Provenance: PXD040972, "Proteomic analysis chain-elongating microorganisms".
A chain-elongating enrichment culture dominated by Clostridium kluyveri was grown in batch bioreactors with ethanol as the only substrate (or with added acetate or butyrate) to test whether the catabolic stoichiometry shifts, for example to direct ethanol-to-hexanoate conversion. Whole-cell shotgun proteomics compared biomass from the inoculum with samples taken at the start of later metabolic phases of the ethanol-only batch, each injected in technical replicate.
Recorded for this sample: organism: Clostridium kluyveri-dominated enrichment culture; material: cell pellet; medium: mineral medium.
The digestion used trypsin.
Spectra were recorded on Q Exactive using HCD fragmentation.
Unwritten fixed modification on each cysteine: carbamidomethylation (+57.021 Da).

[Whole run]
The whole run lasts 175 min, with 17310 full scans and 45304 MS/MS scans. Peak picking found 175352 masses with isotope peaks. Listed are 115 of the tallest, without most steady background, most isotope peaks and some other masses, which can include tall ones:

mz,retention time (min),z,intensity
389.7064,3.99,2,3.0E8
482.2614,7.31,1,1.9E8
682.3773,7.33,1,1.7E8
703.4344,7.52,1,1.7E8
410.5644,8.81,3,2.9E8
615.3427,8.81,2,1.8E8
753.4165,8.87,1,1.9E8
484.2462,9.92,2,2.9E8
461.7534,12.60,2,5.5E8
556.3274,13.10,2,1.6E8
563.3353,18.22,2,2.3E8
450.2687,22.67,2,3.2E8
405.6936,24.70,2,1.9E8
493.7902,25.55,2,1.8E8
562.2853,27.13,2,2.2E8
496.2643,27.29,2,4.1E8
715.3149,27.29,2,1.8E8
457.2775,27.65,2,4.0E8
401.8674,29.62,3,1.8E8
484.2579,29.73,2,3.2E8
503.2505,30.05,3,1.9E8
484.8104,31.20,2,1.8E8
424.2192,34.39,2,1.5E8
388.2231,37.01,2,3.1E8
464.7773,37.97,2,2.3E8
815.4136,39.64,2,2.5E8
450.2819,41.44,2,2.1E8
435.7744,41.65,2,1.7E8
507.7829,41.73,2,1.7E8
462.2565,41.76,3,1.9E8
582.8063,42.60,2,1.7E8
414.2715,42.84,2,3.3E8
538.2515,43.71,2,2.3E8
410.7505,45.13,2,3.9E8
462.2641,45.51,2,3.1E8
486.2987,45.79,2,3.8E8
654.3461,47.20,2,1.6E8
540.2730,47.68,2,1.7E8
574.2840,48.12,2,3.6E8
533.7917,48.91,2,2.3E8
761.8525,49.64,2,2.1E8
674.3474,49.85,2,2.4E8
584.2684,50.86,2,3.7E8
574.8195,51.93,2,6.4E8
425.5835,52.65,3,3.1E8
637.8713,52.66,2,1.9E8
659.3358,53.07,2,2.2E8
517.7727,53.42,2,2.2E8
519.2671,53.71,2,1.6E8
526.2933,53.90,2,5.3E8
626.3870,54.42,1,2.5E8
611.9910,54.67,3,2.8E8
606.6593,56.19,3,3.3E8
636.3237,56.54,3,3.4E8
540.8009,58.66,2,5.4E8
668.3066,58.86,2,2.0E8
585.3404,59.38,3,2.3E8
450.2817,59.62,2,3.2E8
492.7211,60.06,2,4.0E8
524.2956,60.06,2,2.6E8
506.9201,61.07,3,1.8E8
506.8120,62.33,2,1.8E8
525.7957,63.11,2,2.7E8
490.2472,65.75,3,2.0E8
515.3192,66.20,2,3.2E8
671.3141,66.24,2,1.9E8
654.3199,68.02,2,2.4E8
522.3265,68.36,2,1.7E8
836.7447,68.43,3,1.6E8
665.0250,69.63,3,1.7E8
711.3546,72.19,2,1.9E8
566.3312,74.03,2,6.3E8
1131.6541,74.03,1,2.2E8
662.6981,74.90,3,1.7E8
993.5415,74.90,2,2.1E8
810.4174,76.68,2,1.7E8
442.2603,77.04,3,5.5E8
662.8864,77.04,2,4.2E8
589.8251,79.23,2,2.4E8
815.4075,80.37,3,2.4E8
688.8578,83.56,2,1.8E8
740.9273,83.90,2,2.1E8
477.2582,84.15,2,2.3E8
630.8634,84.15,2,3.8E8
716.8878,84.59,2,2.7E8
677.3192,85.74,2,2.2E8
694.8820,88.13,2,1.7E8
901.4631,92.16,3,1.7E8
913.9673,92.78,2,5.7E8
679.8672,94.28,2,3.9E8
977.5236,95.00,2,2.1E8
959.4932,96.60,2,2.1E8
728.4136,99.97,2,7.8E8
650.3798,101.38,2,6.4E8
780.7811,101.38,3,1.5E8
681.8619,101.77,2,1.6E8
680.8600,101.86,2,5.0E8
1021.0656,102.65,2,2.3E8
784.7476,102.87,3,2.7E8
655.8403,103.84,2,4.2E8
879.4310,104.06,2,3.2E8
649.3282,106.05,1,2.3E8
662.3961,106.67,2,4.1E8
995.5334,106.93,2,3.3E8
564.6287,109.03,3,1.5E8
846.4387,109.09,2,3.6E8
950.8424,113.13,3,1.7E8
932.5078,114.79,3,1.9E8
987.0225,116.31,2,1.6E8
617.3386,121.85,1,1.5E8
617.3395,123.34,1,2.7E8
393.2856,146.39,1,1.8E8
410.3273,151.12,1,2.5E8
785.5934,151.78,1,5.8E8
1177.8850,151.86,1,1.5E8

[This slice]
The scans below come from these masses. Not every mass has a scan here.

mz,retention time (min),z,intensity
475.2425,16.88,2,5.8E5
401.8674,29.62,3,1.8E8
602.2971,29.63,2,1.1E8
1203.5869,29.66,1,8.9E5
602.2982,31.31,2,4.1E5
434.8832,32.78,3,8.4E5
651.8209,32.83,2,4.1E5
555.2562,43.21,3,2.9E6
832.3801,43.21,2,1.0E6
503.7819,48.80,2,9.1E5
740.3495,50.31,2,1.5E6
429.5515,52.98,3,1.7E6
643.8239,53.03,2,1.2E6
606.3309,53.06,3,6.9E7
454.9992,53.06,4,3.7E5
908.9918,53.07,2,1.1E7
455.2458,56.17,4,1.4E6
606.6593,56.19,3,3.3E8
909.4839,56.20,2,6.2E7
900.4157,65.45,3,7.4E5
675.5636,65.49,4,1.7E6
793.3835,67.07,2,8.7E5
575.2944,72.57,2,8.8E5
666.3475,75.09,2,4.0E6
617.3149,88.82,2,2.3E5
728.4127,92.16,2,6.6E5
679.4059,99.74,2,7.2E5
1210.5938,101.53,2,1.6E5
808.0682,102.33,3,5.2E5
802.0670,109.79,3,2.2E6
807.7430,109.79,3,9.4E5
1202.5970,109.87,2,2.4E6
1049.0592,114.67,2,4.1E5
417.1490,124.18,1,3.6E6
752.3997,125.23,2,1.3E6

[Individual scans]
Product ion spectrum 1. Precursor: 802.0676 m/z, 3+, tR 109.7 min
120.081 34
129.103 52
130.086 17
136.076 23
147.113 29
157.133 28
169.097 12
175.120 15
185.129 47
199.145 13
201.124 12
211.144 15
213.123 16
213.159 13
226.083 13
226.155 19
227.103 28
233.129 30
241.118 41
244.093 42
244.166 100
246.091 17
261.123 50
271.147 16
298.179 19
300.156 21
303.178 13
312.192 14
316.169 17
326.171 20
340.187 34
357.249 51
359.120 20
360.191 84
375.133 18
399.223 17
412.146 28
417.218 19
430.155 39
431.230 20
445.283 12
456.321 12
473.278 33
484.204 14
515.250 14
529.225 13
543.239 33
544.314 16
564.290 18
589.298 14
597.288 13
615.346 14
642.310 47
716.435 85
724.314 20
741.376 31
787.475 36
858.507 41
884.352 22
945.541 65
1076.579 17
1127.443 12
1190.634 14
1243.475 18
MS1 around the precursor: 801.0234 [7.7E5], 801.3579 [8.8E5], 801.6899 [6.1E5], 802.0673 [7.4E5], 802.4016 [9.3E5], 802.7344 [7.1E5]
ID: AGDADIVVVGGMENMSAAPYVLPK [secure, 99%]
Assignments:
120.081 34 ?
129.103 52 y1-H2O
130.086 17 y1-NH3
136.076 23 imm. Y
147.113 29 y1
157.133 28 ?
169.097 12 int. AP
175.120 15 ?
185.129 47 ?
199.145 13 int. VV
201.124 12 ?
211.144 15 int. LP
213.123 16 ?
213.159 13 int. IV
226.083 13 b3-H2O
226.155 19 y2-H2O
227.103 28 ?
233.129 30 int. PY-CO
241.118 41 ?
244.093 42 b3
244.166 100 y2
246.091 17 int. NM
261.123 50 int. PY
271.147 16 ?
298.179 19 ?
300.156 21 int. ADI
303.178 13 ?
312.192 14 ?
316.169 17 ?
326.171 20 ?
340.187 34 ?
357.249 51 y3
359.120 20 int. GDAD
360.191 84 int. PYV
375.133 18 int. MEN
399.223 17 int. ADIV
412.146 28 b5-H2O
417.218 19 ?
430.155 39 b5
431.230 20 int. APYV
445.283 12 ?
456.321 12 y4
473.278 33 y9++
484.204 14 ?
515.250 14 ?
529.225 13 ?
543.239 33 b6
544.314 16 ?
564.290 18 ?
589.298 14 ?
597.288 13 ?
615.346 14 ?
642.310 47 b7
716.435 85 y6
724.314 20 ?
741.376 31 b8
787.475 36 y7
858.507 41 y8
884.352 22 ?
945.541 65 y9
1076.579 17 y10
1127.443 12 ?
1190.634 14 y11
1243.475 18 ?

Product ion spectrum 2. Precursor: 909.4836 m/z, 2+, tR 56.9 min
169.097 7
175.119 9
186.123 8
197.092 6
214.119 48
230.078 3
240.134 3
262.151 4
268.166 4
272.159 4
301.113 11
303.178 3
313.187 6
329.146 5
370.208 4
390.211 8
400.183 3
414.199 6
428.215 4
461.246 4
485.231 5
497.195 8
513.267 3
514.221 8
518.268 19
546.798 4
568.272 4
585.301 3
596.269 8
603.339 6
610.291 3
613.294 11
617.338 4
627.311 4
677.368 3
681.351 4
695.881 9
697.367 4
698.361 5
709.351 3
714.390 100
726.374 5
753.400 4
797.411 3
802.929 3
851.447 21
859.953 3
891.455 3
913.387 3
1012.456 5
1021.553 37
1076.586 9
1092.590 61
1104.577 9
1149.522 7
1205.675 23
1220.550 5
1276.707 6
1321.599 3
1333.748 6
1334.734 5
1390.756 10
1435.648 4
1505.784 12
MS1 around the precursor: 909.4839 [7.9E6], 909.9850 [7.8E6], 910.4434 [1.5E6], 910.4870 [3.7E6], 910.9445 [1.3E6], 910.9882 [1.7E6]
ID: VNVN[Deamidated]GGAIALGHPVGASGAR [secure, 99%]
Assignments:
169.097 7 ?
175.119 9 y1
186.123 8 a2
197.092 6 b2-NH3
214.119 48 b2
230.078 3 int. N[Deamidated]GG
240.134 3 ?
262.151 4 ?
268.166 4 ?
272.159 4 ?
301.113 11 int. N[Deamidated]GGA
303.178 3 y3
313.187 6 b3
329.146 5 int. NVN[Deamidated]
370.208 4 ?
390.211 8 y4
400.183 3 ?
414.199 6 ?
428.215 4 b4
461.246 4 y5
485.231 5 b5
497.195 8 ?
513.267 3 ?
514.221 8 ?
518.268 19 y6
546.798 4 y12++
568.272 4 ?
585.301 3 a7
596.269 8 b7-NH3
603.339 6 y13++
610.291 3 ?
613.294 11 b7
617.338 4 y7
627.311 4 ?
677.368 3 ?
681.351 4 ?
695.881 9 y16++
697.367 4 y8-NH3
698.361 5 ?
709.351 3 b8-NH3
714.390 100 y8
726.374 5 b8
753.400 4 y17++
797.411 3 b9
802.929 3 y18++
851.447 21 y9
859.953 3 y19++
891.455 3 ?
913.387 3 ?
1012.456 5 ?
1021.553 37 y11
1076.586 9 a12
1092.590 61 y12
1104.577 9 b12
1149.522 7 ?
1205.675 23 y13
1220.550 5 ?
1276.707 6 y14
1321.599 3 ?
1333.748 6 ?
1334.734 5 ?
1390.756 10 y16
1435.648 4 ?
1505.784 12 y17

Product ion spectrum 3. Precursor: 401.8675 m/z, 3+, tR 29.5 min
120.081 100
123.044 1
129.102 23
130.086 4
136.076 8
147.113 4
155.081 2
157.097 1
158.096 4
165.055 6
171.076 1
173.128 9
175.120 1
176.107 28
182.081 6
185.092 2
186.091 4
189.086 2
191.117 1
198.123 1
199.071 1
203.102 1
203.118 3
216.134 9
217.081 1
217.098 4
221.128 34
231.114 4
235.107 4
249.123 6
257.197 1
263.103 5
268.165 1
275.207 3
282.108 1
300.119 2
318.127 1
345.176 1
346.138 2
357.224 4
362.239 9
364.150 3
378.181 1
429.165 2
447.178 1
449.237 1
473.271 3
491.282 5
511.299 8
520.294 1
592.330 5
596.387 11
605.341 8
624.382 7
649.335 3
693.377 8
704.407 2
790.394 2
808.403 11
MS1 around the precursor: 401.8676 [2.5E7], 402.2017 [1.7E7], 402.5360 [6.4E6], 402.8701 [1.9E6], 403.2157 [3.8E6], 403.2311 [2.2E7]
ID: FTFDTTESKK [secure, 99%]
Assignments:
120.081 100 imm. F
123.044 1 ?
129.102 23 y1-H2O
130.086 4 y1-NH3
136.076 8 ?
147.113 4 y1
155.081 2 ?
157.097 1 ?
158.096 4 ?
165.055 6 ?
171.076 1 ?
173.128 9 ?
175.120 1 ?
176.107 28 ?
182.081 6 ?
185.092 2 int. TT-H2O
186.091 4 ?
189.086 2 int. DT-CO
191.117 1 ?
198.123 1 int. SK-H2O
199.071 1 int. DT-H2O
203.102 1 int. TT
203.118 3 ?
216.134 9 int. SK
217.081 1 int. DT
217.098 4 ?
221.128 34 a2
231.114 4 b2-H2O
235.107 4 int. FD-CO
249.123 6 b2
257.197 1 y2-H2O
263.103 5 int. FD
268.165 1 ?
275.207 3 y2
282.108 1 ?
300.119 2 int. DTT-H2O
318.127 1 int. DTT
345.176 1 int. ESK
346.138 2 int. TFD-H2O
357.224 4 ?
362.239 9 y3
364.150 3 int. TFD
378.181 1 b3-H2O
429.165 2 ?
447.178 1 ?
449.237 1 ?
473.271 3 y4-H2O
491.282 5 y4
511.299 8 ?
520.294 1 ?
592.330 5 y5
596.387 11 ?
605.341 8 ?
624.382 7 ?
649.335 3 ?
693.377 8 y6
704.407 2 ?
790.394 2 y7-H2O
808.403 11 y7

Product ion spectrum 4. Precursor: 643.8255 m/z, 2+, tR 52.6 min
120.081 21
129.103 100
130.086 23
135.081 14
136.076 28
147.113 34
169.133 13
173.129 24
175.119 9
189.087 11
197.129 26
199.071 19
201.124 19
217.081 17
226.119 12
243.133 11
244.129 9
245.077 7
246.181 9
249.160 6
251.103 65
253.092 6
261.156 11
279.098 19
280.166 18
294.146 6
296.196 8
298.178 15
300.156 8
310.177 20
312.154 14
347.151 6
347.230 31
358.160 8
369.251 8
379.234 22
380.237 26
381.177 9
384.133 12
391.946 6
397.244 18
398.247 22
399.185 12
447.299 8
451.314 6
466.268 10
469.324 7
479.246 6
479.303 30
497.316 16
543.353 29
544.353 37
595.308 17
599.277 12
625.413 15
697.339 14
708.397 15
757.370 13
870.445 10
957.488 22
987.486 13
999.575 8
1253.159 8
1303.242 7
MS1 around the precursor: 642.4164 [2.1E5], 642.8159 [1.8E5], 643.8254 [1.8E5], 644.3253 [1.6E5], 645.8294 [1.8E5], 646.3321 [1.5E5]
ID: ESISIDHMINK [secure, 99%]
Assignments:
120.081 21 ?
129.103 100 y1-H2O
130.086 23 y1-NH3
135.081 14 ?
136.076 28 ?
147.113 34 y1
169.133 13 ?
173.129 24 ?
175.119 9 ?
189.087 11 a2
197.129 26 ?
199.071 19 b2-H2O
201.124 19 ?
217.081 17 b2
226.119 12 ?
243.133 11 ?
244.129 9 y2-NH3
245.077 7 ?
246.181 9 ?
249.160 6 ?
251.103 65 ?
253.092 6 ?
261.156 11 y2
279.098 19 ?
280.166 18 ?
294.146 6 ?
296.196 8 ?
298.178 15 ?
300.156 8 ?
310.177 20 ?
312.154 14 b3-H2O
347.151 6 ?
347.230 31 ?
358.160 8 ?
369.251 8 ?
379.234 22 ?
380.237 26 ?
381.177 9 ?
384.133 12 ?
391.946 6 ?
397.244 18 ?
398.247 22 ?
399.185 12 b4-H2O
447.299 8 ?
451.314 6 ?
466.268 10 ?
469.324 7 ?
479.246 6 y8++
479.303 30 ?
497.316 16 ?
543.353 29 ?
544.353 37 ?
595.308 17 ?
599.277 12 ?
625.413 15 ?
697.339 14 ?
708.397 15 ?
757.370 13 y6
870.445 10 y7
957.488 22 y8
987.486 13 ?
999.575 8 ?
1253.159 8 ?
1303.242 7 ?

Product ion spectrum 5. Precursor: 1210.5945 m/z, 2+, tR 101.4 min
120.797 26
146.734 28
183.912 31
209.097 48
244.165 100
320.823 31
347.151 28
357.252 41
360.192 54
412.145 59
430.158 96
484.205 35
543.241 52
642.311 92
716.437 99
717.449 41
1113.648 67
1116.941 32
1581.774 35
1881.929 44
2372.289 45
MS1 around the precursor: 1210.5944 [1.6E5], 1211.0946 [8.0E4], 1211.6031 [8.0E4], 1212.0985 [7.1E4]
Compared with scan 1, this peptide measures about 15.99 Da heavier. Shared peaks include scan 1's b5, b6, b7, y2, y3 and y6.
ID: AGDADIVVVGGMENM[Oxidation]SAAPYVLPK [uncertain, 55%]; or AGDADIVVVGGM[Oxidation]ENMSAAPYVLPK [outside chance, 35%]
Assignments (best match):
120.797 26 ?
146.734 28 ?
183.912 31 ?
209.097 48 ?
244.165 100 y2
320.823 31 ?
347.151 28 ?
357.252 41 y3
360.192 54 int. PYV
412.145 59 b5-H2O
430.158 96 b5
484.205 35 ?
543.241 52 b6
642.311 92 b7
716.437 99 y6
717.449 41 ?
1113.648 67 ?
1116.941 32 ?
1581.774 35 ?
1881.929 44 ?
2372.289 45 ?

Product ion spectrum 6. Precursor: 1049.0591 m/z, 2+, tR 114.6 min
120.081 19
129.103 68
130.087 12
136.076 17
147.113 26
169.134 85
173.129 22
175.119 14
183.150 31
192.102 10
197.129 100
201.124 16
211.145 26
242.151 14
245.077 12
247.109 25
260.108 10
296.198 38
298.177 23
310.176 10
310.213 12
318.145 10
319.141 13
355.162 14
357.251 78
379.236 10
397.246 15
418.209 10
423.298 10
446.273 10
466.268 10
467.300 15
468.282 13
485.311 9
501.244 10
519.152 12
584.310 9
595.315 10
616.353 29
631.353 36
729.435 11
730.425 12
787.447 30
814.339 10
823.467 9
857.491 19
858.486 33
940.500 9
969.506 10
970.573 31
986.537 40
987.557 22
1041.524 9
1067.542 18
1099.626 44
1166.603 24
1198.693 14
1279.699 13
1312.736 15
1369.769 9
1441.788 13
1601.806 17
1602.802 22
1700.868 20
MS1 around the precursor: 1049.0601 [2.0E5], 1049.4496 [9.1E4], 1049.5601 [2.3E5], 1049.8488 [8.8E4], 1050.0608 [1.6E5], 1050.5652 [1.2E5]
ID: SLPVVCENDIIQIMQPIK [secure, 99%]
Assignments:
120.081 19 ?
129.103 68 y1-H2O
130.087 12 y1-NH3
136.076 17 ?
147.113 26 y1
169.134 85 ?
173.129 22 a2
175.119 14 ?
183.150 31 ?
192.102 10 ?
197.129 100 ?
201.124 16 b2
211.145 26 ?
242.151 14 ?
245.077 12 ?
247.109 25 ?
260.108 10 ?
296.198 38 int. PVV
298.177 23 b3
310.176 10 ?
310.213 12 int. LPV
318.145 10 ?
319.141 13 ?
355.162 14 ?
357.251 78 y3
379.236 10 b4-H2O
397.246 15 b4
418.209 10 ?
423.298 10 ?
446.273 10 ?
466.268 10 ?
467.300 15 y4-H2O
468.282 13 y4-NH3
485.311 9 y4
501.244 10 ?
519.152 12 int. CEND
584.310 9 ?
595.315 10 ?
616.353 29 y5
631.353 36 ?
729.435 11 y6
730.425 12 ?
787.447 30 ?
814.339 10 ?
823.467 9 ?
857.491 19 y7
858.486 33 ?
940.500 9 y16-NH3++
969.506 10 ?
970.573 31 y8
986.537 40 ?
987.557 22 ?
1041.524 9 ?
1067.542 18 ?
1099.626 44 ?
1166.603 24 ?
1198.693 14 y10
1279.699 13 ?
1312.736 15 y11
1369.769 9 ?
1441.788 13 y12
1601.806 17 y13
1602.802 22 y13 13C
1700.868 20 y14

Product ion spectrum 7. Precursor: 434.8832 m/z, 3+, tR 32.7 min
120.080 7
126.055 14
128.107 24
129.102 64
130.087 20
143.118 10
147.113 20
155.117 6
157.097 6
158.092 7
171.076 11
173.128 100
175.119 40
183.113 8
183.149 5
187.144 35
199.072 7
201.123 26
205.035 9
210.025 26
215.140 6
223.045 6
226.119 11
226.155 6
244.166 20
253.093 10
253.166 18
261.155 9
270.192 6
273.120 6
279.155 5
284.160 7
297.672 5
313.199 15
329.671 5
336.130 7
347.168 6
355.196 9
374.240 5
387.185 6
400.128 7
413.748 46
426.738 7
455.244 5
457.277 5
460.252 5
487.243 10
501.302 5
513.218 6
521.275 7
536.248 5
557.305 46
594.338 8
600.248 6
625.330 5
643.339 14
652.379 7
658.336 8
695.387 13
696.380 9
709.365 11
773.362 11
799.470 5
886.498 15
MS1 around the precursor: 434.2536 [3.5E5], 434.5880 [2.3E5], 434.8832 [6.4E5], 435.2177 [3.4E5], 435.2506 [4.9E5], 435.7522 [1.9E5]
Against scan 4, this peptide measures about 15.99 Da heavier. Recurring here: scan 4's y1 and y2. Shifted by that mass, divided by the ion's charge: scan 4's y6 to 773.362, y8++ to 487.243.
ID: ESISIDHM[Oxidation]INK [probable, 90%]
Assignments:
120.080 7 ?
126.055 14 ?
128.107 24 ?
129.102 64 y1-H2O
130.087 20 y1-NH3
143.118 10 ?
147.113 20 y1
155.117 6 ?
157.097 6 ?
158.092 7 ?
171.076 11 ?
173.128 100 ?
175.119 40 ?
183.113 8 ?
183.149 5 ?
187.144 35 ?
199.072 7 b2-H2O
201.123 26 ?
205.035 9 ?
210.025 26 ?
215.140 6 ?
223.045 6 ?
226.119 11 ?
226.155 6 ?
244.166 20 ?
253.093 10 ?
253.166 18 ?
261.155 9 y2
270.192 6 ?
273.120 6 ?
279.155 5 ?
284.160 7 ?
297.672 5 y5-CH4SO++
313.199 15 ?
329.671 5 y5++
336.130 7 ?
347.168 6 ?
355.196 9 ?
374.240 5 y3
387.185 6 y6++
400.128 7 ?
413.748 46 ?
426.738 7 ?
455.244 5 y8-CH4SO++
457.277 5 y4-CH4SO
460.252 5 ?
487.243 10 y8++
501.302 5 ?
513.218 6 ?
521.275 7 y4
536.248 5 ?
557.305 46 ?
594.338 8 y5-CH4SO
600.248 6 ?
625.330 5 ?
643.339 14 ?
652.379 7 ?
658.336 8 y5
695.387 13 ?
696.380 9 ?
709.365 11 y6-CH4SO
773.362 11 y6
799.470 5 ?
886.498 15 ?

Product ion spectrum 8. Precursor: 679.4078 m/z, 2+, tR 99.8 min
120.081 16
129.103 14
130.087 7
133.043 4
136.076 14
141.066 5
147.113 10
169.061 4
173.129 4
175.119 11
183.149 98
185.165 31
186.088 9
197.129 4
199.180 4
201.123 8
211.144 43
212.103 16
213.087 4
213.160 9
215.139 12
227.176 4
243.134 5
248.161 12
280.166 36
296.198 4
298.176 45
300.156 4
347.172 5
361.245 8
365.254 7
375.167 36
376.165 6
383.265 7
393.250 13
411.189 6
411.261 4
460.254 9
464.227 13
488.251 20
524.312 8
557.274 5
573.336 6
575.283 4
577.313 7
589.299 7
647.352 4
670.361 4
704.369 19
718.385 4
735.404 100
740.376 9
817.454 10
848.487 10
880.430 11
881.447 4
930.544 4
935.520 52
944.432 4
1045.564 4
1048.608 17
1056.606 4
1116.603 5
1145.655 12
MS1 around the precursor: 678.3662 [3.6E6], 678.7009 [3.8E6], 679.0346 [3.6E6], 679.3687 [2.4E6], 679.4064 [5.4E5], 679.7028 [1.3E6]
ID: LVPLSIPNYITK [secure, 99%]
Assignments:
120.081 16 ?
129.103 14 y1-H2O
130.087 7 y1-NH3
133.043 4 ?
136.076 14 imm. Y
141.066 5 ?
147.113 10 y1
169.061 4 ?
173.129 4 ?
175.119 11 ?
183.149 98 ?
185.165 31 a2
186.088 9 ?
197.129 4 ?
199.180 4 ?
201.123 8 ?
211.144 43 ?
212.103 16 ?
213.087 4 ?
213.160 9 b2
215.139 12 ?
227.176 4 ?
243.134 5 ?
248.161 12 y2
280.166 36 int. PLS-H2O
296.198 4 ?
298.176 45 int. PLS
300.156 4 ?
347.172 5 ?
361.245 8 y3
365.254 7 ?
375.167 36 int. PNY
376.165 6 ?
383.265 7 ?
393.250 13 ?
411.189 6 ?
411.261 4 int. PLSI
460.254 9 ?
464.227 13 ?
488.251 20 int. IPNY
524.312 8 y4
557.274 5 ?
573.336 6 y10++
575.283 4 ?
577.313 7 ?
589.299 7 int. PNYIT
647.352 4 ?
670.361 4 ?
704.369 19 ?
718.385 4 y6-NH3
735.404 100 y6
740.376 9 ?
817.454 10 ?
848.487 10 y7
880.430 11 ?
881.447 4 ?
930.544 4 ?
935.520 52 y8
944.432 4 ?
1045.564 4 ?
1048.608 17 y9
1056.606 4 ?
1116.603 5 ?
1145.655 12 y10

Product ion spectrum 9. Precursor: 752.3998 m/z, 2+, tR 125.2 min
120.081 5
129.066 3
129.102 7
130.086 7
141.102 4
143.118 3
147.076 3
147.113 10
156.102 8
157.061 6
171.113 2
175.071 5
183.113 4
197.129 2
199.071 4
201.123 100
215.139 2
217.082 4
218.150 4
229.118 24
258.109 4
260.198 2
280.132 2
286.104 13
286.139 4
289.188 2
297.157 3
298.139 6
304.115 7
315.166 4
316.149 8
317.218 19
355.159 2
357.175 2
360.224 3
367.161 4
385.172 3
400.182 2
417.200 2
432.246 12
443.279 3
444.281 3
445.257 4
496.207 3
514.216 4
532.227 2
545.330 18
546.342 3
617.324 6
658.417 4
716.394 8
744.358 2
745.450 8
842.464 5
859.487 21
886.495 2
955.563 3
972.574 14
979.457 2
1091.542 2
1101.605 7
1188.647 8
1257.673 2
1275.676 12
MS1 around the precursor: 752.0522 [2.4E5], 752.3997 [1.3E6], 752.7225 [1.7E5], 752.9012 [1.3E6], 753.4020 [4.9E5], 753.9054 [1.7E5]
ID: DISSEINSILDGIK [secure, 99%]
Assignments:
120.081 5 ?
129.066 3 ?
129.102 7 y1-H2O
130.086 7 y1-NH3
141.102 4 ?
143.118 3 int. GI-CO
147.076 3 int. SS-CO
147.113 10 y1
156.102 8 ?
157.061 6 int. SS-H2O
171.113 2 int. GI
175.071 5 int. SS
183.113 4 ?
197.129 2 ?
199.071 4 int. SE-H2O
201.123 100 a2
215.139 2 ?
217.082 4 int. SE
218.150 4 ?
229.118 24 b2
258.109 4 ?
260.198 2 y2
280.132 2 ?
286.104 13 int. SSE-H2O
286.139 4 int. LDG
289.188 2 ?
297.157 3 int. INS-H2O
298.139 6 b3-H2O
304.115 7 int. SSE
315.166 4 int. INS
316.149 8 b3
317.218 19 y3
355.159 2 ?
357.175 2 int. EIN
360.224 3 ?
367.161 4 ?
385.172 3 b4-H2O
400.182 2 ?
417.200 2 int. ISSE
432.246 12 y4
443.279 3 ?
444.281 3 ?
445.257 4 ?
496.207 3 ?
514.216 4 b5-H2O
532.227 2 b5
545.330 18 y5
546.342 3 ?
617.324 6 ?
658.417 4 y6
716.394 8 ?
744.358 2 ?
745.450 8 y7
842.464 5 y8-NH3
859.487 21 y8
886.495 2 ?
955.563 3 y9-NH3
972.574 14 y9
979.457 2 ?
1091.542 2 ?
1101.605 7 y10
1188.647 8 y11
1257.673 2 y12-H2O
1275.676 12 y12

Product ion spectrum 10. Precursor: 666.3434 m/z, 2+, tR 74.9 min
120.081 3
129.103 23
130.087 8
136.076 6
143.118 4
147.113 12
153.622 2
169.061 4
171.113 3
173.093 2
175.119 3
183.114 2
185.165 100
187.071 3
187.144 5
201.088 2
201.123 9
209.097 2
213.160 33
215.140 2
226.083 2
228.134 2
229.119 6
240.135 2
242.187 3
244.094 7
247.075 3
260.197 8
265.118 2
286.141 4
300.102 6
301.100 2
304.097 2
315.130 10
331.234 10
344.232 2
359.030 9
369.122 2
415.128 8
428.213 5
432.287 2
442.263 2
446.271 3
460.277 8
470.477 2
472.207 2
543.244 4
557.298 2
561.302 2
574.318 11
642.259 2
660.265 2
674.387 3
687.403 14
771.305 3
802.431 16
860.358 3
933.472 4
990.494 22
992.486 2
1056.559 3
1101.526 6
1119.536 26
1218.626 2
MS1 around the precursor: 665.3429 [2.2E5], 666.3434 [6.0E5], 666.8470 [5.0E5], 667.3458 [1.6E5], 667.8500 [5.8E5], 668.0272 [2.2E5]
ID: LVEGMDLNEAIK [probable, 90%]
Assignments:
120.081 3 ?
129.103 23 y1-H2O
130.087 8 y1-NH3
136.076 6 ?
143.118 4 ?
147.113 12 y1
153.622 2 ?
169.061 4 int. EG-H2O
171.113 3 ?
173.093 2 int. EA-CO
175.119 3 ?
183.114 2 ?
185.165 100 a2
187.071 3 int. EG
187.144 5 ?
201.088 2 int. EA
201.123 9 int. VE-CO
209.097 2 ?
213.160 33 b2
215.140 2 ?
226.083 2 int. NE-H2O
228.134 2 int. LN
229.119 6 int. VE
240.135 2 ?
242.187 3 y2-H2O
244.094 7 int. NE
247.075 3 int. MD
260.197 8 y2
265.118 2 ?
286.141 4 int. VEG
300.102 6 ?
301.100 2 ?
304.097 2 int. GMD
315.130 10 int. NEA
331.234 10 y3
344.232 2 ?
359.030 9 ?
369.122 2 ?
415.128 8 ?
428.213 5 int. LNEA
432.287 2 ?
442.263 2 y4-H2O
446.271 3 ?
460.277 8 y4
470.477 2 ?
472.207 2 int. DLNE
543.244 4 ?
557.298 2 y5-NH3
561.302 2 ?
574.318 11 y5
642.259 2 ?
660.265 2 ?
674.387 3 ?
687.403 14 y6
771.305 3 ?
802.431 16 y7
860.358 3 ?
933.472 4 y8
990.494 22 y9
992.486 2 ?
1056.559 3 ?
1101.526 6 y10-H2O
1119.536 26 y10
1218.626 2 ?

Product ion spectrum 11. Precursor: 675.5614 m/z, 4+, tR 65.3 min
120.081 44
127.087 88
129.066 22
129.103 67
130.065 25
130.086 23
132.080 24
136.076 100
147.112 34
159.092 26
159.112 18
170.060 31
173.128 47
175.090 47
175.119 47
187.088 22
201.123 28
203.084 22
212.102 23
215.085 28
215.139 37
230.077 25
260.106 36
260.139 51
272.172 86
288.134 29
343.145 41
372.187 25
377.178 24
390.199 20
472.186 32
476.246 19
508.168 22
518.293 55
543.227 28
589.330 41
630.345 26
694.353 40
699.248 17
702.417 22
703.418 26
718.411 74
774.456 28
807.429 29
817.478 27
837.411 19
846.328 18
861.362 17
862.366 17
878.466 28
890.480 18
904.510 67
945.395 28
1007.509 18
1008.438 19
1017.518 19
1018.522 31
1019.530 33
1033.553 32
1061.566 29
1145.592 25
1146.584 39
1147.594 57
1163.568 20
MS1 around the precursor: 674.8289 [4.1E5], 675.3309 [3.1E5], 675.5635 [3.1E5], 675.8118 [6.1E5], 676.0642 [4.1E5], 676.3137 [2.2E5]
ID: ISDEEHTFVYDNDTESVSIKQDK [probable, 90%]
Assignments:
120.081 44 imm. F
127.087 88 ?
129.066 22 ?
129.103 67 y1-H2O
130.065 25 ?
130.086 23 y1-NH3
132.080 24 ?
136.076 100 imm. Y
147.112 34 y1
159.092 26 ?
159.112 18 ?
170.060 31 ?
173.128 47 a2
175.090 47 ?
175.119 47 ?
187.088 22 y3-NH3++
201.123 28 b2
203.084 22 ?
212.102 23 ?
215.085 28 ?
215.139 37 ?
230.077 25 ?
260.106 36 ?
260.139 51 ?
272.172 86 ?
288.134 29 ?
343.145 41 ?
372.187 25 y3-H2O
377.178 24 ?
390.199 20 y3
472.186 32 ?
476.246 19 ?
508.168 22 int. YDND
518.293 55 y4
543.227 28 ?
589.330 41 ?
630.345 26 ?
694.353 40 ?
699.248 17 ?
702.417 22 ?
703.418 26 ?
718.411 74 y6
774.456 28 ?
807.429 29 ?
817.478 27 y7
837.411 19 ?
846.328 18 ?
861.362 17 ?
862.366 17 ?
878.466 28 ?
890.480 18 ?
904.510 67 y8
945.395 28 ?
1007.509 18 ?
1008.438 19 ?
1017.518 19 ?
1018.522 31 ?
1019.530 33 ?
1033.553 32 y9
1061.566 29 ?
1145.592 25 ?
1146.584 39 ?
1147.594 57 ?
1163.568 20 ?

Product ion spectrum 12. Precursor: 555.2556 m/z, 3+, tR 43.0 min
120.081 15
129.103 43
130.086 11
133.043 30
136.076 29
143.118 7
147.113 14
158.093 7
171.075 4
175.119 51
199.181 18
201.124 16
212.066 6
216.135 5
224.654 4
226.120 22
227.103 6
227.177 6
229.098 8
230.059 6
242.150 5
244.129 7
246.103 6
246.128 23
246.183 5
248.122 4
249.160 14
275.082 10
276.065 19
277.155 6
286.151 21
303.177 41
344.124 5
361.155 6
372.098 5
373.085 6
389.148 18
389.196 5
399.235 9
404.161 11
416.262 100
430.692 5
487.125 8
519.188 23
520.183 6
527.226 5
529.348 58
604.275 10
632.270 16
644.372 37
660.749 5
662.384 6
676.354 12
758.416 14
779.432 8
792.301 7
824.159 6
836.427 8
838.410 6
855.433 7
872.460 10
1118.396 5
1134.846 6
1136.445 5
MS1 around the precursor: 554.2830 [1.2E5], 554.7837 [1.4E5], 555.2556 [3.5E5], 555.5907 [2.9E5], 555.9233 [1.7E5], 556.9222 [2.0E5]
ID: DKCDICNNDIIQR [secure, 98%]
Assignments:
120.081 15 ?
129.103 43 ?
130.086 11 ?
133.043 30 imm. C(cam)
136.076 29 ?
143.118 7 ?
147.113 14 ?
158.093 7 y1-NH3
171.075 4 ?
175.119 51 y1
199.181 18 int. II-CO
201.124 16 ?
212.066 6 ?
216.135 5 a2
224.654 4 ?
226.120 22 b2-H2O
227.103 6 b2-NH3
227.177 6 int. II
229.098 8 ?
230.059 6 ?
242.150 5 int. IQ
244.129 7 b2
246.103 6 ?
246.128 23 ?
246.183 5 ?
248.122 4 ?
249.160 14 ?
275.082 10 int. CN
276.065 19 int. CD
277.155 6 ?
286.151 21 y2-NH3
303.177 41 y2
344.124 5 ?
361.155 6 ?
372.098 5 ?
373.085 6 ?
389.148 18 int. CDI
389.196 5 ?
399.235 9 y3-NH3
404.161 11 b3
416.262 100 y3
430.692 5 ?
487.125 8 ?
519.188 23 b4
520.183 6 ?
527.226 5 ?
529.348 58 y4
604.275 10 a5
632.270 16 b5
644.372 37 y5
660.749 5 ?
662.384 6 ?
676.354 12 ?
758.416 14 y6
779.432 8 ?
792.301 7 b6
824.159 6 ?
836.427 8 ?
838.410 6 ?
855.433 7 y7-NH3
872.460 10 y7
1118.396 5 b9-NH3
1134.846 6 ?
1136.445 5 ?

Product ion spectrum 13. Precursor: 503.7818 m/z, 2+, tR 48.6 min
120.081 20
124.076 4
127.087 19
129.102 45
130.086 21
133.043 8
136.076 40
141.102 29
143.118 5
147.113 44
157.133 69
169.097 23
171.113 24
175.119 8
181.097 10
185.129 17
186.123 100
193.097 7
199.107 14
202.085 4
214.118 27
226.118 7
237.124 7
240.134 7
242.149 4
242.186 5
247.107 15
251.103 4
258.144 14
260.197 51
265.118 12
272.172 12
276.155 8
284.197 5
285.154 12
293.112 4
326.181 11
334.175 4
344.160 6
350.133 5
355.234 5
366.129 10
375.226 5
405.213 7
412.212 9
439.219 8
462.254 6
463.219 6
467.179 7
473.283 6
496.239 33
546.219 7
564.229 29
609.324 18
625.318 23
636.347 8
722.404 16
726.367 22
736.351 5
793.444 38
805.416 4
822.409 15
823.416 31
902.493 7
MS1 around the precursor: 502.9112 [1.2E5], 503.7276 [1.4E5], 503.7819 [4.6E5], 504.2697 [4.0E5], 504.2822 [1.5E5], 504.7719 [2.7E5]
ID: NVALIGYEK [secure, 99%]
Assignments:
120.081 20 ?
124.076 4 ?
127.087 19 ?
129.102 45 y1-H2O
130.086 21 y1-NH3
133.043 8 ?
136.076 40 imm. Y
141.102 29 ?
143.118 5 ?
147.113 44 y1
157.133 69 ?
169.097 23 ?
171.113 24 ?
175.119 8 ?
181.097 10 ?
185.129 17 ?
186.123 100 a2
193.097 7 ?
199.107 14 ?
202.085 4 ?
214.118 27 b2
226.118 7 ?
237.124 7 ?
240.134 7 ?
242.149 4 ?
242.186 5 ?
247.107 15 ?
251.103 4 ?
258.144 14 y2-H2O
260.197 51 ?
265.118 12 ?
272.172 12 ?
276.155 8 y2
284.197 5 int. VAL
285.154 12 b3
293.112 4 ?
326.181 11 ?
334.175 4 int. IGY
344.160 6 ?
350.133 5 int. GYE
355.234 5 int. ALIG
366.129 10 ?
375.226 5 ?
405.213 7 ?
412.212 9 ?
439.219 8 y3
462.254 6 ?
463.219 6 int. IGYE
467.179 7 ?
473.283 6 ?
496.239 33 y4
546.219 7 ?
564.229 29 ?
609.324 18 y5
625.318 23 ?
636.347 8 ?
722.404 16 y6
726.367 22 ?
736.351 5 ?
793.444 38 y7
805.416 4 ?
822.409 15 ?
823.416 31 ?
902.493 7 ?

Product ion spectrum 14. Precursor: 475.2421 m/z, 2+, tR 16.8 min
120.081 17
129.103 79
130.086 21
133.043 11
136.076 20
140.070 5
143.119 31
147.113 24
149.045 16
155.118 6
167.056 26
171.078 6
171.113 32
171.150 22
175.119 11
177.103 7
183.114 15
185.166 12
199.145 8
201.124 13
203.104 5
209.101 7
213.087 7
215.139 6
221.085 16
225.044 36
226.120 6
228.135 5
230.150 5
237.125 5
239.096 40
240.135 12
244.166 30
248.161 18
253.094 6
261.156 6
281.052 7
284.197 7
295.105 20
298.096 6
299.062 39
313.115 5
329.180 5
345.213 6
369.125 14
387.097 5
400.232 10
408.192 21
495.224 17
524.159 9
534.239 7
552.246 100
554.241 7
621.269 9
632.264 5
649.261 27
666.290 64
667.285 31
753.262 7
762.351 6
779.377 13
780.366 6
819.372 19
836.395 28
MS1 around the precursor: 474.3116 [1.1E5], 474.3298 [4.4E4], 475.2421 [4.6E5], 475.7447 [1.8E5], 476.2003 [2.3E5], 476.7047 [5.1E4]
ID: LGLNGSCTK [secure, 99%]
Assignments:
120.081 17 ?
129.103 79 y1-H2O
130.086 21 y1-NH3
133.043 11 imm. C(cam)
136.076 20 ?
140.070 5 ?
143.119 31 a2
147.113 24 y1
149.045 16 ?
155.118 6 ?
167.056 26 ?
171.078 6 ?
171.113 32 b2
171.150 22 ?
175.119 11 ?
177.103 7 ?
183.114 15 ?
185.166 12 ?
199.145 8 ?
201.124 13 ?
203.104 5 ?
209.101 7 ?
213.087 7 ?
215.139 6 ?
221.085 16 ?
225.044 36 ?
226.120 6 ?
228.135 5 int. LN
230.150 5 y2-H2O
237.125 5 ?
239.096 40 ?
240.135 12 ?
244.166 30 ?
248.161 18 y2
253.094 6 ?
261.156 6 ?
281.052 7 ?
284.197 7 b3
295.105 20 ?
298.096 6 ?
299.062 39 ?
313.115 5 ?
329.180 5 ?
345.213 6 ?
369.125 14 ?
387.097 5 ?
400.232 10 ?
408.192 21 y3
495.224 17 y4
524.159 9 ?
534.239 7 y5-H2O
552.246 100 y5
554.241 7 ?
621.269 9 ?
632.264 5 ?
649.261 27 y6-NH3
666.290 64 y6
667.285 31 ?
753.262 7 ?
762.351 6 y7-NH3
779.377 13 y7
780.366 6 ?
819.372 19 y8-NH3
836.395 28 y8

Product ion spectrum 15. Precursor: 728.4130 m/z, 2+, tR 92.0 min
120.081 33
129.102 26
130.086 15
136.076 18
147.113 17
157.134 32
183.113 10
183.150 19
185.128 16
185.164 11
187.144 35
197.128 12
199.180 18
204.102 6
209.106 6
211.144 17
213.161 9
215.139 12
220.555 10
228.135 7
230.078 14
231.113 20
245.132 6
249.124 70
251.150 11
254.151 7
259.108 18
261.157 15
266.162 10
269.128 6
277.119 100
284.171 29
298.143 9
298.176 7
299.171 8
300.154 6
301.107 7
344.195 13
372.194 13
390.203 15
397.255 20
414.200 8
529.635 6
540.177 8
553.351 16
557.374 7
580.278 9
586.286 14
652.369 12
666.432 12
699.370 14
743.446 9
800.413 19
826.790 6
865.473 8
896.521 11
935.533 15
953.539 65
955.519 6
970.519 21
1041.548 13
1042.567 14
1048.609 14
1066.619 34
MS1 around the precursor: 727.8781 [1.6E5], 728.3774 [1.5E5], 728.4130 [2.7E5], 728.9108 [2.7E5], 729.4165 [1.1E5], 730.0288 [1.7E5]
ID: EFIIGTEIGVLHK [secure, 99%]
Assignments:
120.081 33 imm. F
129.102 26 y1-H2O
130.086 15 y1-NH3
136.076 18 ?
147.113 17 y1
157.134 32 ?
183.113 10 ?
183.150 19 ?
185.128 16 ?
185.164 11 int. VL-CO
187.144 35 ?
197.128 12 ?
199.180 18 ?
204.102 6 ?
209.106 6 ?
211.144 17 ?
213.161 9 int. VL
215.139 12 ?
220.555 10 ?
228.135 7 ?
230.078 14 ?
231.113 20 ?
245.132 6 ?
249.124 70 a2
251.150 11 int. LH
254.151 7 ?
259.108 18 b2-H2O
261.157 15 ?
266.162 10 y2-H2O
269.128 6 ?
277.119 100 b2
284.171 29 y2
298.143 9 ?
298.176 7 ?
299.171 8 ?
300.154 6 int. EIG
301.107 7 ?
344.195 13 ?
372.194 13 b3-H2O
390.203 15 b3
397.255 20 y3
414.200 8 ?
529.635 6 ?
540.177 8 ?
553.351 16 y5
557.374 7 ?
580.278 9 ?
586.286 14 ?
652.369 12 ?
666.432 12 y6
699.370 14 ?
743.446 9 ?
800.413 19 ?
826.790 6 ?
865.473 8 ?
896.521 11 y8
935.533 15 y9-H2O
953.539 65 y9
955.519 6 ?
970.519 21 ?
1041.548 13 ?
1042.567 14 ?
1048.609 14 y10-H2O
1066.619 34 y10

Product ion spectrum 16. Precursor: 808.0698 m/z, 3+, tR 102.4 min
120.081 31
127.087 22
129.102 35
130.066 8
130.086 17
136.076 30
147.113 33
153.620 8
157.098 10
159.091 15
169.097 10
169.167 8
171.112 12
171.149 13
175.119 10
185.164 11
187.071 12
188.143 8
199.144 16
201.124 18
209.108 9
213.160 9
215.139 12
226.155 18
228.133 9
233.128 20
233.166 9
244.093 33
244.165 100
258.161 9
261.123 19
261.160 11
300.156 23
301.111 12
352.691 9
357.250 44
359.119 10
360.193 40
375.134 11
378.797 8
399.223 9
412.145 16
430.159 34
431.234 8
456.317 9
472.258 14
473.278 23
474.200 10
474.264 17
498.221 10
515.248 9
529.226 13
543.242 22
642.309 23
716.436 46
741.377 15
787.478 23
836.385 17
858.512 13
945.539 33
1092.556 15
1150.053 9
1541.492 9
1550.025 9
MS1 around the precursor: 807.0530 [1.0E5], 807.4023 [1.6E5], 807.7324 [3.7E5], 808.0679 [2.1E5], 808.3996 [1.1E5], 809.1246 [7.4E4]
ID: AGDADIVVVGGMENM[Oxidation]SAAPYVLPK as its M+2 isotope [uncertain, 55%]; or AGDADIVVVGGM[Oxidation]ENMSAAPYVLPK as its M+2 isotope [uncertain, 45%]
Assignments (best match):
120.081 31 ?
127.087 22 ?
129.102 35 y1-H2O
130.066 8 ?
130.086 17 y1-NH3
136.076 30 imm. Y
147.113 33 y1
153.620 8 ?
157.098 10 int. VG
159.091 15 ?
169.097 10 int. AP
169.167 8 ?
171.112 12 ?
171.149 13 int. VV-CO
175.119 10 ?
185.164 11 int. IV-CO
187.071 12 int. DA
188.143 8 ?
199.144 16 int. VV
201.124 18 ?
209.108 9 ?
213.160 9 int. IV
215.139 12 ?
226.155 18 y2-H2O
228.133 9 ?
233.128 20 int. PY-CO
233.166 9 ?
244.093 33 b3
244.165 100 y2
258.161 9 ?
261.123 19 int. PY
261.160 11 ?
300.156 23 int. ADI
301.111 12 ?
352.691 9 ?
357.250 44 y3
359.119 10 int. GDAD
360.193 40 int. PYV
375.134 11 int. MEN
378.797 8 ?
399.223 9 int. ADIV
412.145 16 b5-H2O
430.159 34 b5
431.234 8 ?
456.317 9 y4
472.258 14 ?
473.278 23 y9++
474.200 10 ?
474.264 17 ?
498.221 10 ?
515.248 9 a6
529.226 13 ?
543.242 22 b6
642.309 23 b7
716.436 46 y6
741.377 15 b8
787.478 23 y7
836.385 17 ?
858.512 13 y8
945.539 33 y9
1092.556 15 ?
1150.053 9 ?
1541.492 9 ?
1550.025 9 ?

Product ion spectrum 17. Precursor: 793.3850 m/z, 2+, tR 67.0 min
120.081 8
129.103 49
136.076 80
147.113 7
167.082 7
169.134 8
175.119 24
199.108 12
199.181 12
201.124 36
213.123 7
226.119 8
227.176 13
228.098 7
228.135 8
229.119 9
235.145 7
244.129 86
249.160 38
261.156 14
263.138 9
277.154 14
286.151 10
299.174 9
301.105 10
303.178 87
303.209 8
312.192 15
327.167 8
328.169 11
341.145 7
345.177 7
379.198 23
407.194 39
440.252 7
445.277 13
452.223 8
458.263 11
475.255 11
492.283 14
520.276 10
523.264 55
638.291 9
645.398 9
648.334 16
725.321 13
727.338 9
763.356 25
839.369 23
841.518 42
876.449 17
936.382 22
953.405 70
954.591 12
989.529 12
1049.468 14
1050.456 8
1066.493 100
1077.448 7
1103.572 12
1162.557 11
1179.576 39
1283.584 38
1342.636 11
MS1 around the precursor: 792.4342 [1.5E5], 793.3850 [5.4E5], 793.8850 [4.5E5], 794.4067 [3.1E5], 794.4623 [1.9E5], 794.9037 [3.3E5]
ID: SGVYILNNSDAYNR [secure, 99%]
Assignments:
120.081 8 ?
129.103 49 ?
136.076 80 imm. Y
147.113 7 ?
167.082 7 ?
169.134 8 ?
175.119 24 y1
199.108 12 ?
199.181 12 int. IL-CO
201.124 36 ?
213.123 7 ?
226.119 8 b3-H2O
227.176 13 int. IL
228.098 7 ?
228.135 8 int. LN
229.119 9 ?
235.145 7 int. VY-CO
244.129 86 b3
249.160 38 int. YI-CO
261.156 14 ?
263.138 9 int. VY
277.154 14 int. YI
286.151 10 ?
299.174 9 ?
301.105 10 ?
303.178 87 ?
303.209 8 ?
312.192 15 ?
327.167 8 ?
328.169 11 ?
341.145 7 ?
345.177 7 ?
379.198 23 a4
407.194 39 b4
440.252 7 ?
445.277 13 ?
452.223 8 y3
458.263 11 ?
475.255 11 ?
492.283 14 a5
520.276 10 b5
523.264 55 y4
638.291 9 y5
645.398 9 ?
648.334 16 ?
725.321 13 y6
727.338 9 ?
763.356 25 ?
839.369 23 y7
841.518 42 ?
876.449 17 ?
936.382 22 y8-NH3
953.405 70 y8
954.591 12 ?
989.529 12 ?
1049.468 14 y9-NH3
1050.456 8 ?
1066.493 100 y9
1077.448 7 ?
1103.572 12 ?
1162.557 11 y10-NH3
1179.576 39 y10
1283.584 38 ?
1342.636 11 y11

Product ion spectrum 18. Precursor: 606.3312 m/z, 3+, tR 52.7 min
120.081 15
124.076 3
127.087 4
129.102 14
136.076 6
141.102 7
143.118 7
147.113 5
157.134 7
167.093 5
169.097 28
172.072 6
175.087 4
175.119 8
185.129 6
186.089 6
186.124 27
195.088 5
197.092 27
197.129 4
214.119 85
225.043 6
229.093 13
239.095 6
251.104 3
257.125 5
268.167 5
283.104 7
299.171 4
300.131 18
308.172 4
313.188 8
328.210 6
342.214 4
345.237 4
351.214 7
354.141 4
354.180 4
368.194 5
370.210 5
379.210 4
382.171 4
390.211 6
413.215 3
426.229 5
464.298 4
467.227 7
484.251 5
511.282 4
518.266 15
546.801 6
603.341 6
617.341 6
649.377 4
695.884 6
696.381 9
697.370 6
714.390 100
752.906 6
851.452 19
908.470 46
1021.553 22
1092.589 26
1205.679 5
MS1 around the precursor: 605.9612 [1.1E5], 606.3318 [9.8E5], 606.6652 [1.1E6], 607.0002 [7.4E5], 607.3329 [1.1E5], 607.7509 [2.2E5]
Compared with scan 2, this peptide measures about 0.98 Da lighter. Recurring here: that scan's y8, y9, y11, y12, y12++, y13, y13++ and y16++. Moved by the same mass, divided by the ion's charge: that scan's b5 to 484.251, y17++ to 752.906.
ID: VNVNGGAIALGHPVGASGAR [secure, 99%]
Assignments:
120.081 15 ?
124.076 3 ?
127.087 4 ?
129.102 14 ?
136.076 6 ?
141.102 7 ?
143.118 7 ?
147.113 5 ?
157.134 7 int. AI-CO
167.093 5 int. GH-CO
169.097 28 ?
172.072 6 int. NG
175.087 4 ?
175.119 8 y1
185.129 6 int. AI
186.089 6 int. GGA
186.124 27 a2
195.088 5 int. GH
197.092 27 b2-NH3
197.129 4 int. PV
214.119 85 b2
225.043 6 ?
229.093 13 int. NGG
239.095 6 ?
251.104 3 ?
257.125 5 ?
268.167 5 ?
283.104 7 ?
299.171 4 int. GGAI
300.131 18 int. NGGA
308.172 4 int. LGH
313.188 8 b3
328.210 6 ?
342.214 4 ?
345.237 4 ?
351.214 7 ?
354.141 4 ?
354.180 4 ?
368.194 5 ?
370.210 5 ?
379.210 4 int. ALGH
382.171 4 ?
390.211 6 y4
413.215 3 ?
426.229 5 y9++
464.298 4 ?
467.227 7 b5-NH3
484.251 5 b5
511.282 4 y11++
518.266 15 y6
546.801 6 y12++
603.341 6 y13++
617.341 6 y7
649.377 4 ?
695.884 6 y16++
696.381 9 y8-H2O
697.370 6 y8-NH3
714.390 100 y8
752.906 6 y17++
851.452 19 y9
908.470 46 y10
1021.553 22 y11
1092.589 26 y12
1205.679 5 y13

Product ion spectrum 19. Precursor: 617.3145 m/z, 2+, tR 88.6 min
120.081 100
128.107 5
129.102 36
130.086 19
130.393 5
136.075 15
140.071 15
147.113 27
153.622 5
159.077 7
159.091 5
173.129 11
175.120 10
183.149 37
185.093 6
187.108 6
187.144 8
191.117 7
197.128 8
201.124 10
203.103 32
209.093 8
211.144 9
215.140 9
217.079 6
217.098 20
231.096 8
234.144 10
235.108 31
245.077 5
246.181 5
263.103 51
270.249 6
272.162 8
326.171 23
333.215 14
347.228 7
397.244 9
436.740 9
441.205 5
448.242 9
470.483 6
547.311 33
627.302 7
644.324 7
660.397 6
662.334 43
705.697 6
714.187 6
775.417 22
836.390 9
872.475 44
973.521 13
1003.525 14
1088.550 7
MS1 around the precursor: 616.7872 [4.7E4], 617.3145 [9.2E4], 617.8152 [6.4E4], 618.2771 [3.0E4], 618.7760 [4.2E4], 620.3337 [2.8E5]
ID: TEDDLLAELSK [secure, 98%]
Assignments:
120.081 100 ?
128.107 5 ?
129.102 36 y1-H2O
130.086 19 y1-NH3
130.393 5 ?
136.075 15 ?
140.071 15 ?
147.113 27 y1
153.622 5 ?
159.077 7 ?
159.091 5 ?
173.129 11 ?
175.120 10 ?
183.149 37 ?
185.093 6 ?
187.108 6 ?
187.144 8 ?
191.117 7 ?
197.128 8 ?
201.124 10 ?
203.103 32 a2
209.093 8 ?
211.144 9 ?
215.140 9 ?
217.079 6 ?
217.098 20 ?
231.096 8 b2
234.144 10 y2
235.108 31 ?
245.077 5 ?
246.181 5 ?
263.103 51 ?
270.249 6 ?
272.162 8 ?
326.171 23 ?
333.215 14 ?
347.228 7 y3
397.244 9 ?
436.740 9 ?
441.205 5 ?
448.242 9 ?
470.483 6 ?
547.311 33 y5
627.302 7 ?
644.324 7 ?
660.397 6 y6
662.334 43 ?
705.697 6 ?
714.187 6 ?
775.417 22 ?
836.390 9 ?
872.475 44 ?
973.521 13 ?
1003.525 14 y9
1088.550 7 ?

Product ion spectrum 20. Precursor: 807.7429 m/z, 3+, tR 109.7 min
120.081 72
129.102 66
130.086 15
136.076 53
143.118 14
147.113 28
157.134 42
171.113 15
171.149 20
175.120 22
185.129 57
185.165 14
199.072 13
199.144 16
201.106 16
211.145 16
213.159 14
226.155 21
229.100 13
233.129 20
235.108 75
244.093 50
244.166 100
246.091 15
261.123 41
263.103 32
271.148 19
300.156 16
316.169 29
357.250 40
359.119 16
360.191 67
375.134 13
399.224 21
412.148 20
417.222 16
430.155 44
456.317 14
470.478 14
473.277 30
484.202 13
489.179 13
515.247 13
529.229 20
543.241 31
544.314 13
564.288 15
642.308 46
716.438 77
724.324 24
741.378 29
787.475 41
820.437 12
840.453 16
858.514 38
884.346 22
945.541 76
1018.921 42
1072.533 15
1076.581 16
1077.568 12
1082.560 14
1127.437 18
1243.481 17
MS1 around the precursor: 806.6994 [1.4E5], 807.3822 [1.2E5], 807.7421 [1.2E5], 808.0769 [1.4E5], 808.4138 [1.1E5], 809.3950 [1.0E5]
ID: AGDADIVVVGGM[Oxidation]ENMSAAPYVLPK as its M+1 isotope [favoured, 80%]
Assignments:
120.081 72 ?
129.102 66 y1-H2O
130.086 15 y1-NH3
136.076 53 imm. Y
143.118 14 ?
147.113 28 y1
157.134 42 ?
171.113 15 ?
171.149 20 int. VV-CO
175.120 22 ?
185.129 57 ?
185.165 14 int. IV-CO
199.072 13 ?
199.144 16 int. VV
201.106 16 ?
211.145 16 int. LP
213.159 14 int. IV
226.155 21 y2-H2O
229.100 13 ?
233.129 20 int. PY-CO
235.108 75 ?
244.093 50 b3
244.166 100 y2
246.091 15 int. NM
261.123 41 int. PY
263.103 32 ?
271.148 19 ?
300.156 16 int. ADI
316.169 29 ?
357.250 40 y3
359.119 16 int. GDAD
360.191 67 int. PYV
375.134 13 int. ENM
399.224 21 int. ADIV
412.148 20 b5-H2O
417.222 16 ?
430.155 44 b5
456.317 14 y4
470.478 14 ?
473.277 30 y9++
484.202 13 ?
489.179 13 ?
515.247 13 a6
529.229 20 ?
543.241 31 b6
544.314 13 ?
564.288 15 ?
642.308 46 b7
716.438 77 y6
724.324 24 ?
741.378 29 b8
787.475 41 y7
820.437 12 ?
840.453 16 b9
858.514 38 y8
884.346 22 ?
945.541 76 y9
1018.921 42 ?
1072.533 15 ?
1076.581 16 y10
1077.568 12 ?
1082.560 14 ?
1127.437 18 ?
1243.481 17 ?

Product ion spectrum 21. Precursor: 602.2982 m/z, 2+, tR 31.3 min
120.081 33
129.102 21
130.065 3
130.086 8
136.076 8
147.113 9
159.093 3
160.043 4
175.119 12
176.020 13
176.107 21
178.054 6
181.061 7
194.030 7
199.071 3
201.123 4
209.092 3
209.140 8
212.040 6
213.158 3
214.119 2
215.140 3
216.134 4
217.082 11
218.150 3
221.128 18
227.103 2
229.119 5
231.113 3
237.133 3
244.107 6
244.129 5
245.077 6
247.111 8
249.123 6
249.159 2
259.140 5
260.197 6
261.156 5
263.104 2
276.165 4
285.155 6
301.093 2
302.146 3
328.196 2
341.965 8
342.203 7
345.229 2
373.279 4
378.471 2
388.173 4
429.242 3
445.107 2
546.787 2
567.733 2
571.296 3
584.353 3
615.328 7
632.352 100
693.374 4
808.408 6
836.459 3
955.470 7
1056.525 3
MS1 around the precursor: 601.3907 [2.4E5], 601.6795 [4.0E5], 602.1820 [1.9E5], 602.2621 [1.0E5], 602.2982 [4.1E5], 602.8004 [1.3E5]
The same neutral mass as scan 3, at another charge, but 2 min later. Recurring here: scan 3's b2, y1, y6 and y7.
ID: FTFDTTESKK [secure, 99%]
Assignments:
120.081 33 imm. F
129.102 21 y1-H2O
130.065 3 ?
130.086 8 y1-NH3
136.076 8 ?
147.113 9 y1
159.093 3 ?
160.043 4 ?
175.119 12 ?
176.020 13 ?
176.107 21 ?
178.054 6 ?
181.061 7 ?
194.030 7 ?
199.071 3 ?
201.123 4 ?
209.092 3 ?
209.140 8 ?
212.040 6 ?
213.158 3 ?
214.119 2 ?
215.140 3 ?
216.134 4 ?
217.082 11 ?
218.150 3 ?
221.128 18 a2
227.103 2 ?
229.119 5 ?
231.113 3 b2-H2O
237.133 3 ?
244.107 6 ?
244.129 5 ?
245.077 6 ?
247.111 8 ?
249.123 6 b2
249.159 2 ?
259.140 5 ?
260.197 6 ?
261.156 5 ?
263.104 2 ?
276.165 4 ?
285.155 6 ?
301.093 2 ?
302.146 3 ?
328.196 2 ?
341.965 8 ?
342.203 7 ?
345.229 2 ?
373.279 4 ?
378.471 2 ?
388.173 4 ?
429.242 3 ?
445.107 2 ?
546.787 2 ?
567.733 2 ?
571.296 3 ?
584.353 3 ?
615.328 7 ?
632.352 100 ?
693.374 4 y6
808.408 6 y7
836.459 3 ?
955.470 7 y8
1056.525 3 y9

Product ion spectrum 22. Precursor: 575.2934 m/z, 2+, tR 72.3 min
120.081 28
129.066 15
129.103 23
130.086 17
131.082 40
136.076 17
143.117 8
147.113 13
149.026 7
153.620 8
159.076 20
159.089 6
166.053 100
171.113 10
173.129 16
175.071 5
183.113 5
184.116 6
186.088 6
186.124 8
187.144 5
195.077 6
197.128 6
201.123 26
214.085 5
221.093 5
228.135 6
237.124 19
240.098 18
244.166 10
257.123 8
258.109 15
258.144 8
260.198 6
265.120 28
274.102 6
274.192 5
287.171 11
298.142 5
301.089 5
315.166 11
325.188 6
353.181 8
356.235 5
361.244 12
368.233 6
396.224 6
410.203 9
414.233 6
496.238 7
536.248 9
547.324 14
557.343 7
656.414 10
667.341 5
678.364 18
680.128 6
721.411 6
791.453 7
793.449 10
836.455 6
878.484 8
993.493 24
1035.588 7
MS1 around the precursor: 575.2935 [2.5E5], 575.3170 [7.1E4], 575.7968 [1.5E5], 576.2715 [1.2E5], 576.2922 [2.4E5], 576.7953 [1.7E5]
ID: none found

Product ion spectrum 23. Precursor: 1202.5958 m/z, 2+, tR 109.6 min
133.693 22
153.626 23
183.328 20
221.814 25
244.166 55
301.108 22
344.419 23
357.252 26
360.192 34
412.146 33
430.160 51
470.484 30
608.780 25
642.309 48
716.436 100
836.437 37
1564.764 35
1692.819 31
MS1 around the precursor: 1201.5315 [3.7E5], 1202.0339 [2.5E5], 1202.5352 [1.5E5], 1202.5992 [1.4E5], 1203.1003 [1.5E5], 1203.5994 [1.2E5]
The same neutral mass as scan 1, at another charge and at about the same time. Recurring here: that scan's b5, b7, y2, y3 and y6.
ID: AGDADIVVVGGMENMSAAPYVLPK [probable, 90%]
Assignments:
133.693 22 ?
153.626 23 ?
183.328 20 ?
221.814 25 ?
244.166 55 y2
301.108 22 ?
344.419 23 ?
357.252 26 y3
360.192 34 int. PYV
412.146 33 b5-H2O
430.160 51 b5
470.484 30 ?
608.780 25 ?
642.309 48 b7
716.436 100 y6
836.437 37 ?
1564.764 35 y15
1692.819 31 ?

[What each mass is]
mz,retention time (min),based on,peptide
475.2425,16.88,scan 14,LGLNGSCTK
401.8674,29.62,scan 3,FTFDTTESKK
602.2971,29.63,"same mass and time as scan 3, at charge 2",FTFDTTESKK
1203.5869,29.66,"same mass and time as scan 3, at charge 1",FTFDTTESKK
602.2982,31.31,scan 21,FTFDTTESKK
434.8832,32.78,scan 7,ESISIDHM[Oxidation]INK
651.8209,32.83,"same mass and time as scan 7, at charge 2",ESISIDHM[Oxidation]INK
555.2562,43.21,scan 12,DKCDICNNDIIQR
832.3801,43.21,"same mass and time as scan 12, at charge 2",DKCDICNNDIIQR
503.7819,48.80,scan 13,NVALIGYEK
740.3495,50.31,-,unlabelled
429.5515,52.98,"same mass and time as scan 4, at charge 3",ESISIDHMINK
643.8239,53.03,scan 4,ESISIDHMINK
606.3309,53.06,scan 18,VNVNGGAIALGHPVGASGAR
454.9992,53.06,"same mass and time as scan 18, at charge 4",VNVNGGAIALGHPVGASGAR
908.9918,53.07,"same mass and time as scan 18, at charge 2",VNVNGGAIALGHPVGASGAR
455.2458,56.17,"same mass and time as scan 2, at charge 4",VNVN[Deamidated]GGAIALGHPVGASGAR
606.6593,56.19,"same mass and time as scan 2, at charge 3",VNVN[Deamidated]GGAIALGHPVGASGAR
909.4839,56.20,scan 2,VNVN[Deamidated]GGAIALGHPVGASGAR
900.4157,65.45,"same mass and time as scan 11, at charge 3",ISDEEHTFVYDNDTESVSIKQDK
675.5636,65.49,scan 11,ISDEEHTFVYDNDTESVSIKQDK
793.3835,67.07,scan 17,SGVYILNNSDAYNR
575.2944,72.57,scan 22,unlabelled
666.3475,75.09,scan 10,LVEGMDLNEAIK
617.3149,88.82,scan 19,TEDDLLAELSK
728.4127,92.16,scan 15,EFIIGTEIGVLHK
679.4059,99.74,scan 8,LVPLSIPNYITK
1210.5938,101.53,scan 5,AGDADIVVVGGMENM[Oxidation]SAAPYVLPK (site uncertain)
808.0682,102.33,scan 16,AGDADIVVVGGMENM[Oxidation]SAAPYVLPK as its M+2 isotope (site uncertain)
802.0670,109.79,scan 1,AGDADIVVVGGMENMSAAPYVLPK
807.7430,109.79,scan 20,AGDADIVVVGGM[Oxidation]ENMSAAPYVLPK as its M+1 isotope (uncertain)
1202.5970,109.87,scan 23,AGDADIVVVGGMENMSAAPYVLPK
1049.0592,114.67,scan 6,SLPVVCENDIIQIMQPIK
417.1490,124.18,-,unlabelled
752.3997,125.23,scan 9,DISSEINSILDGIK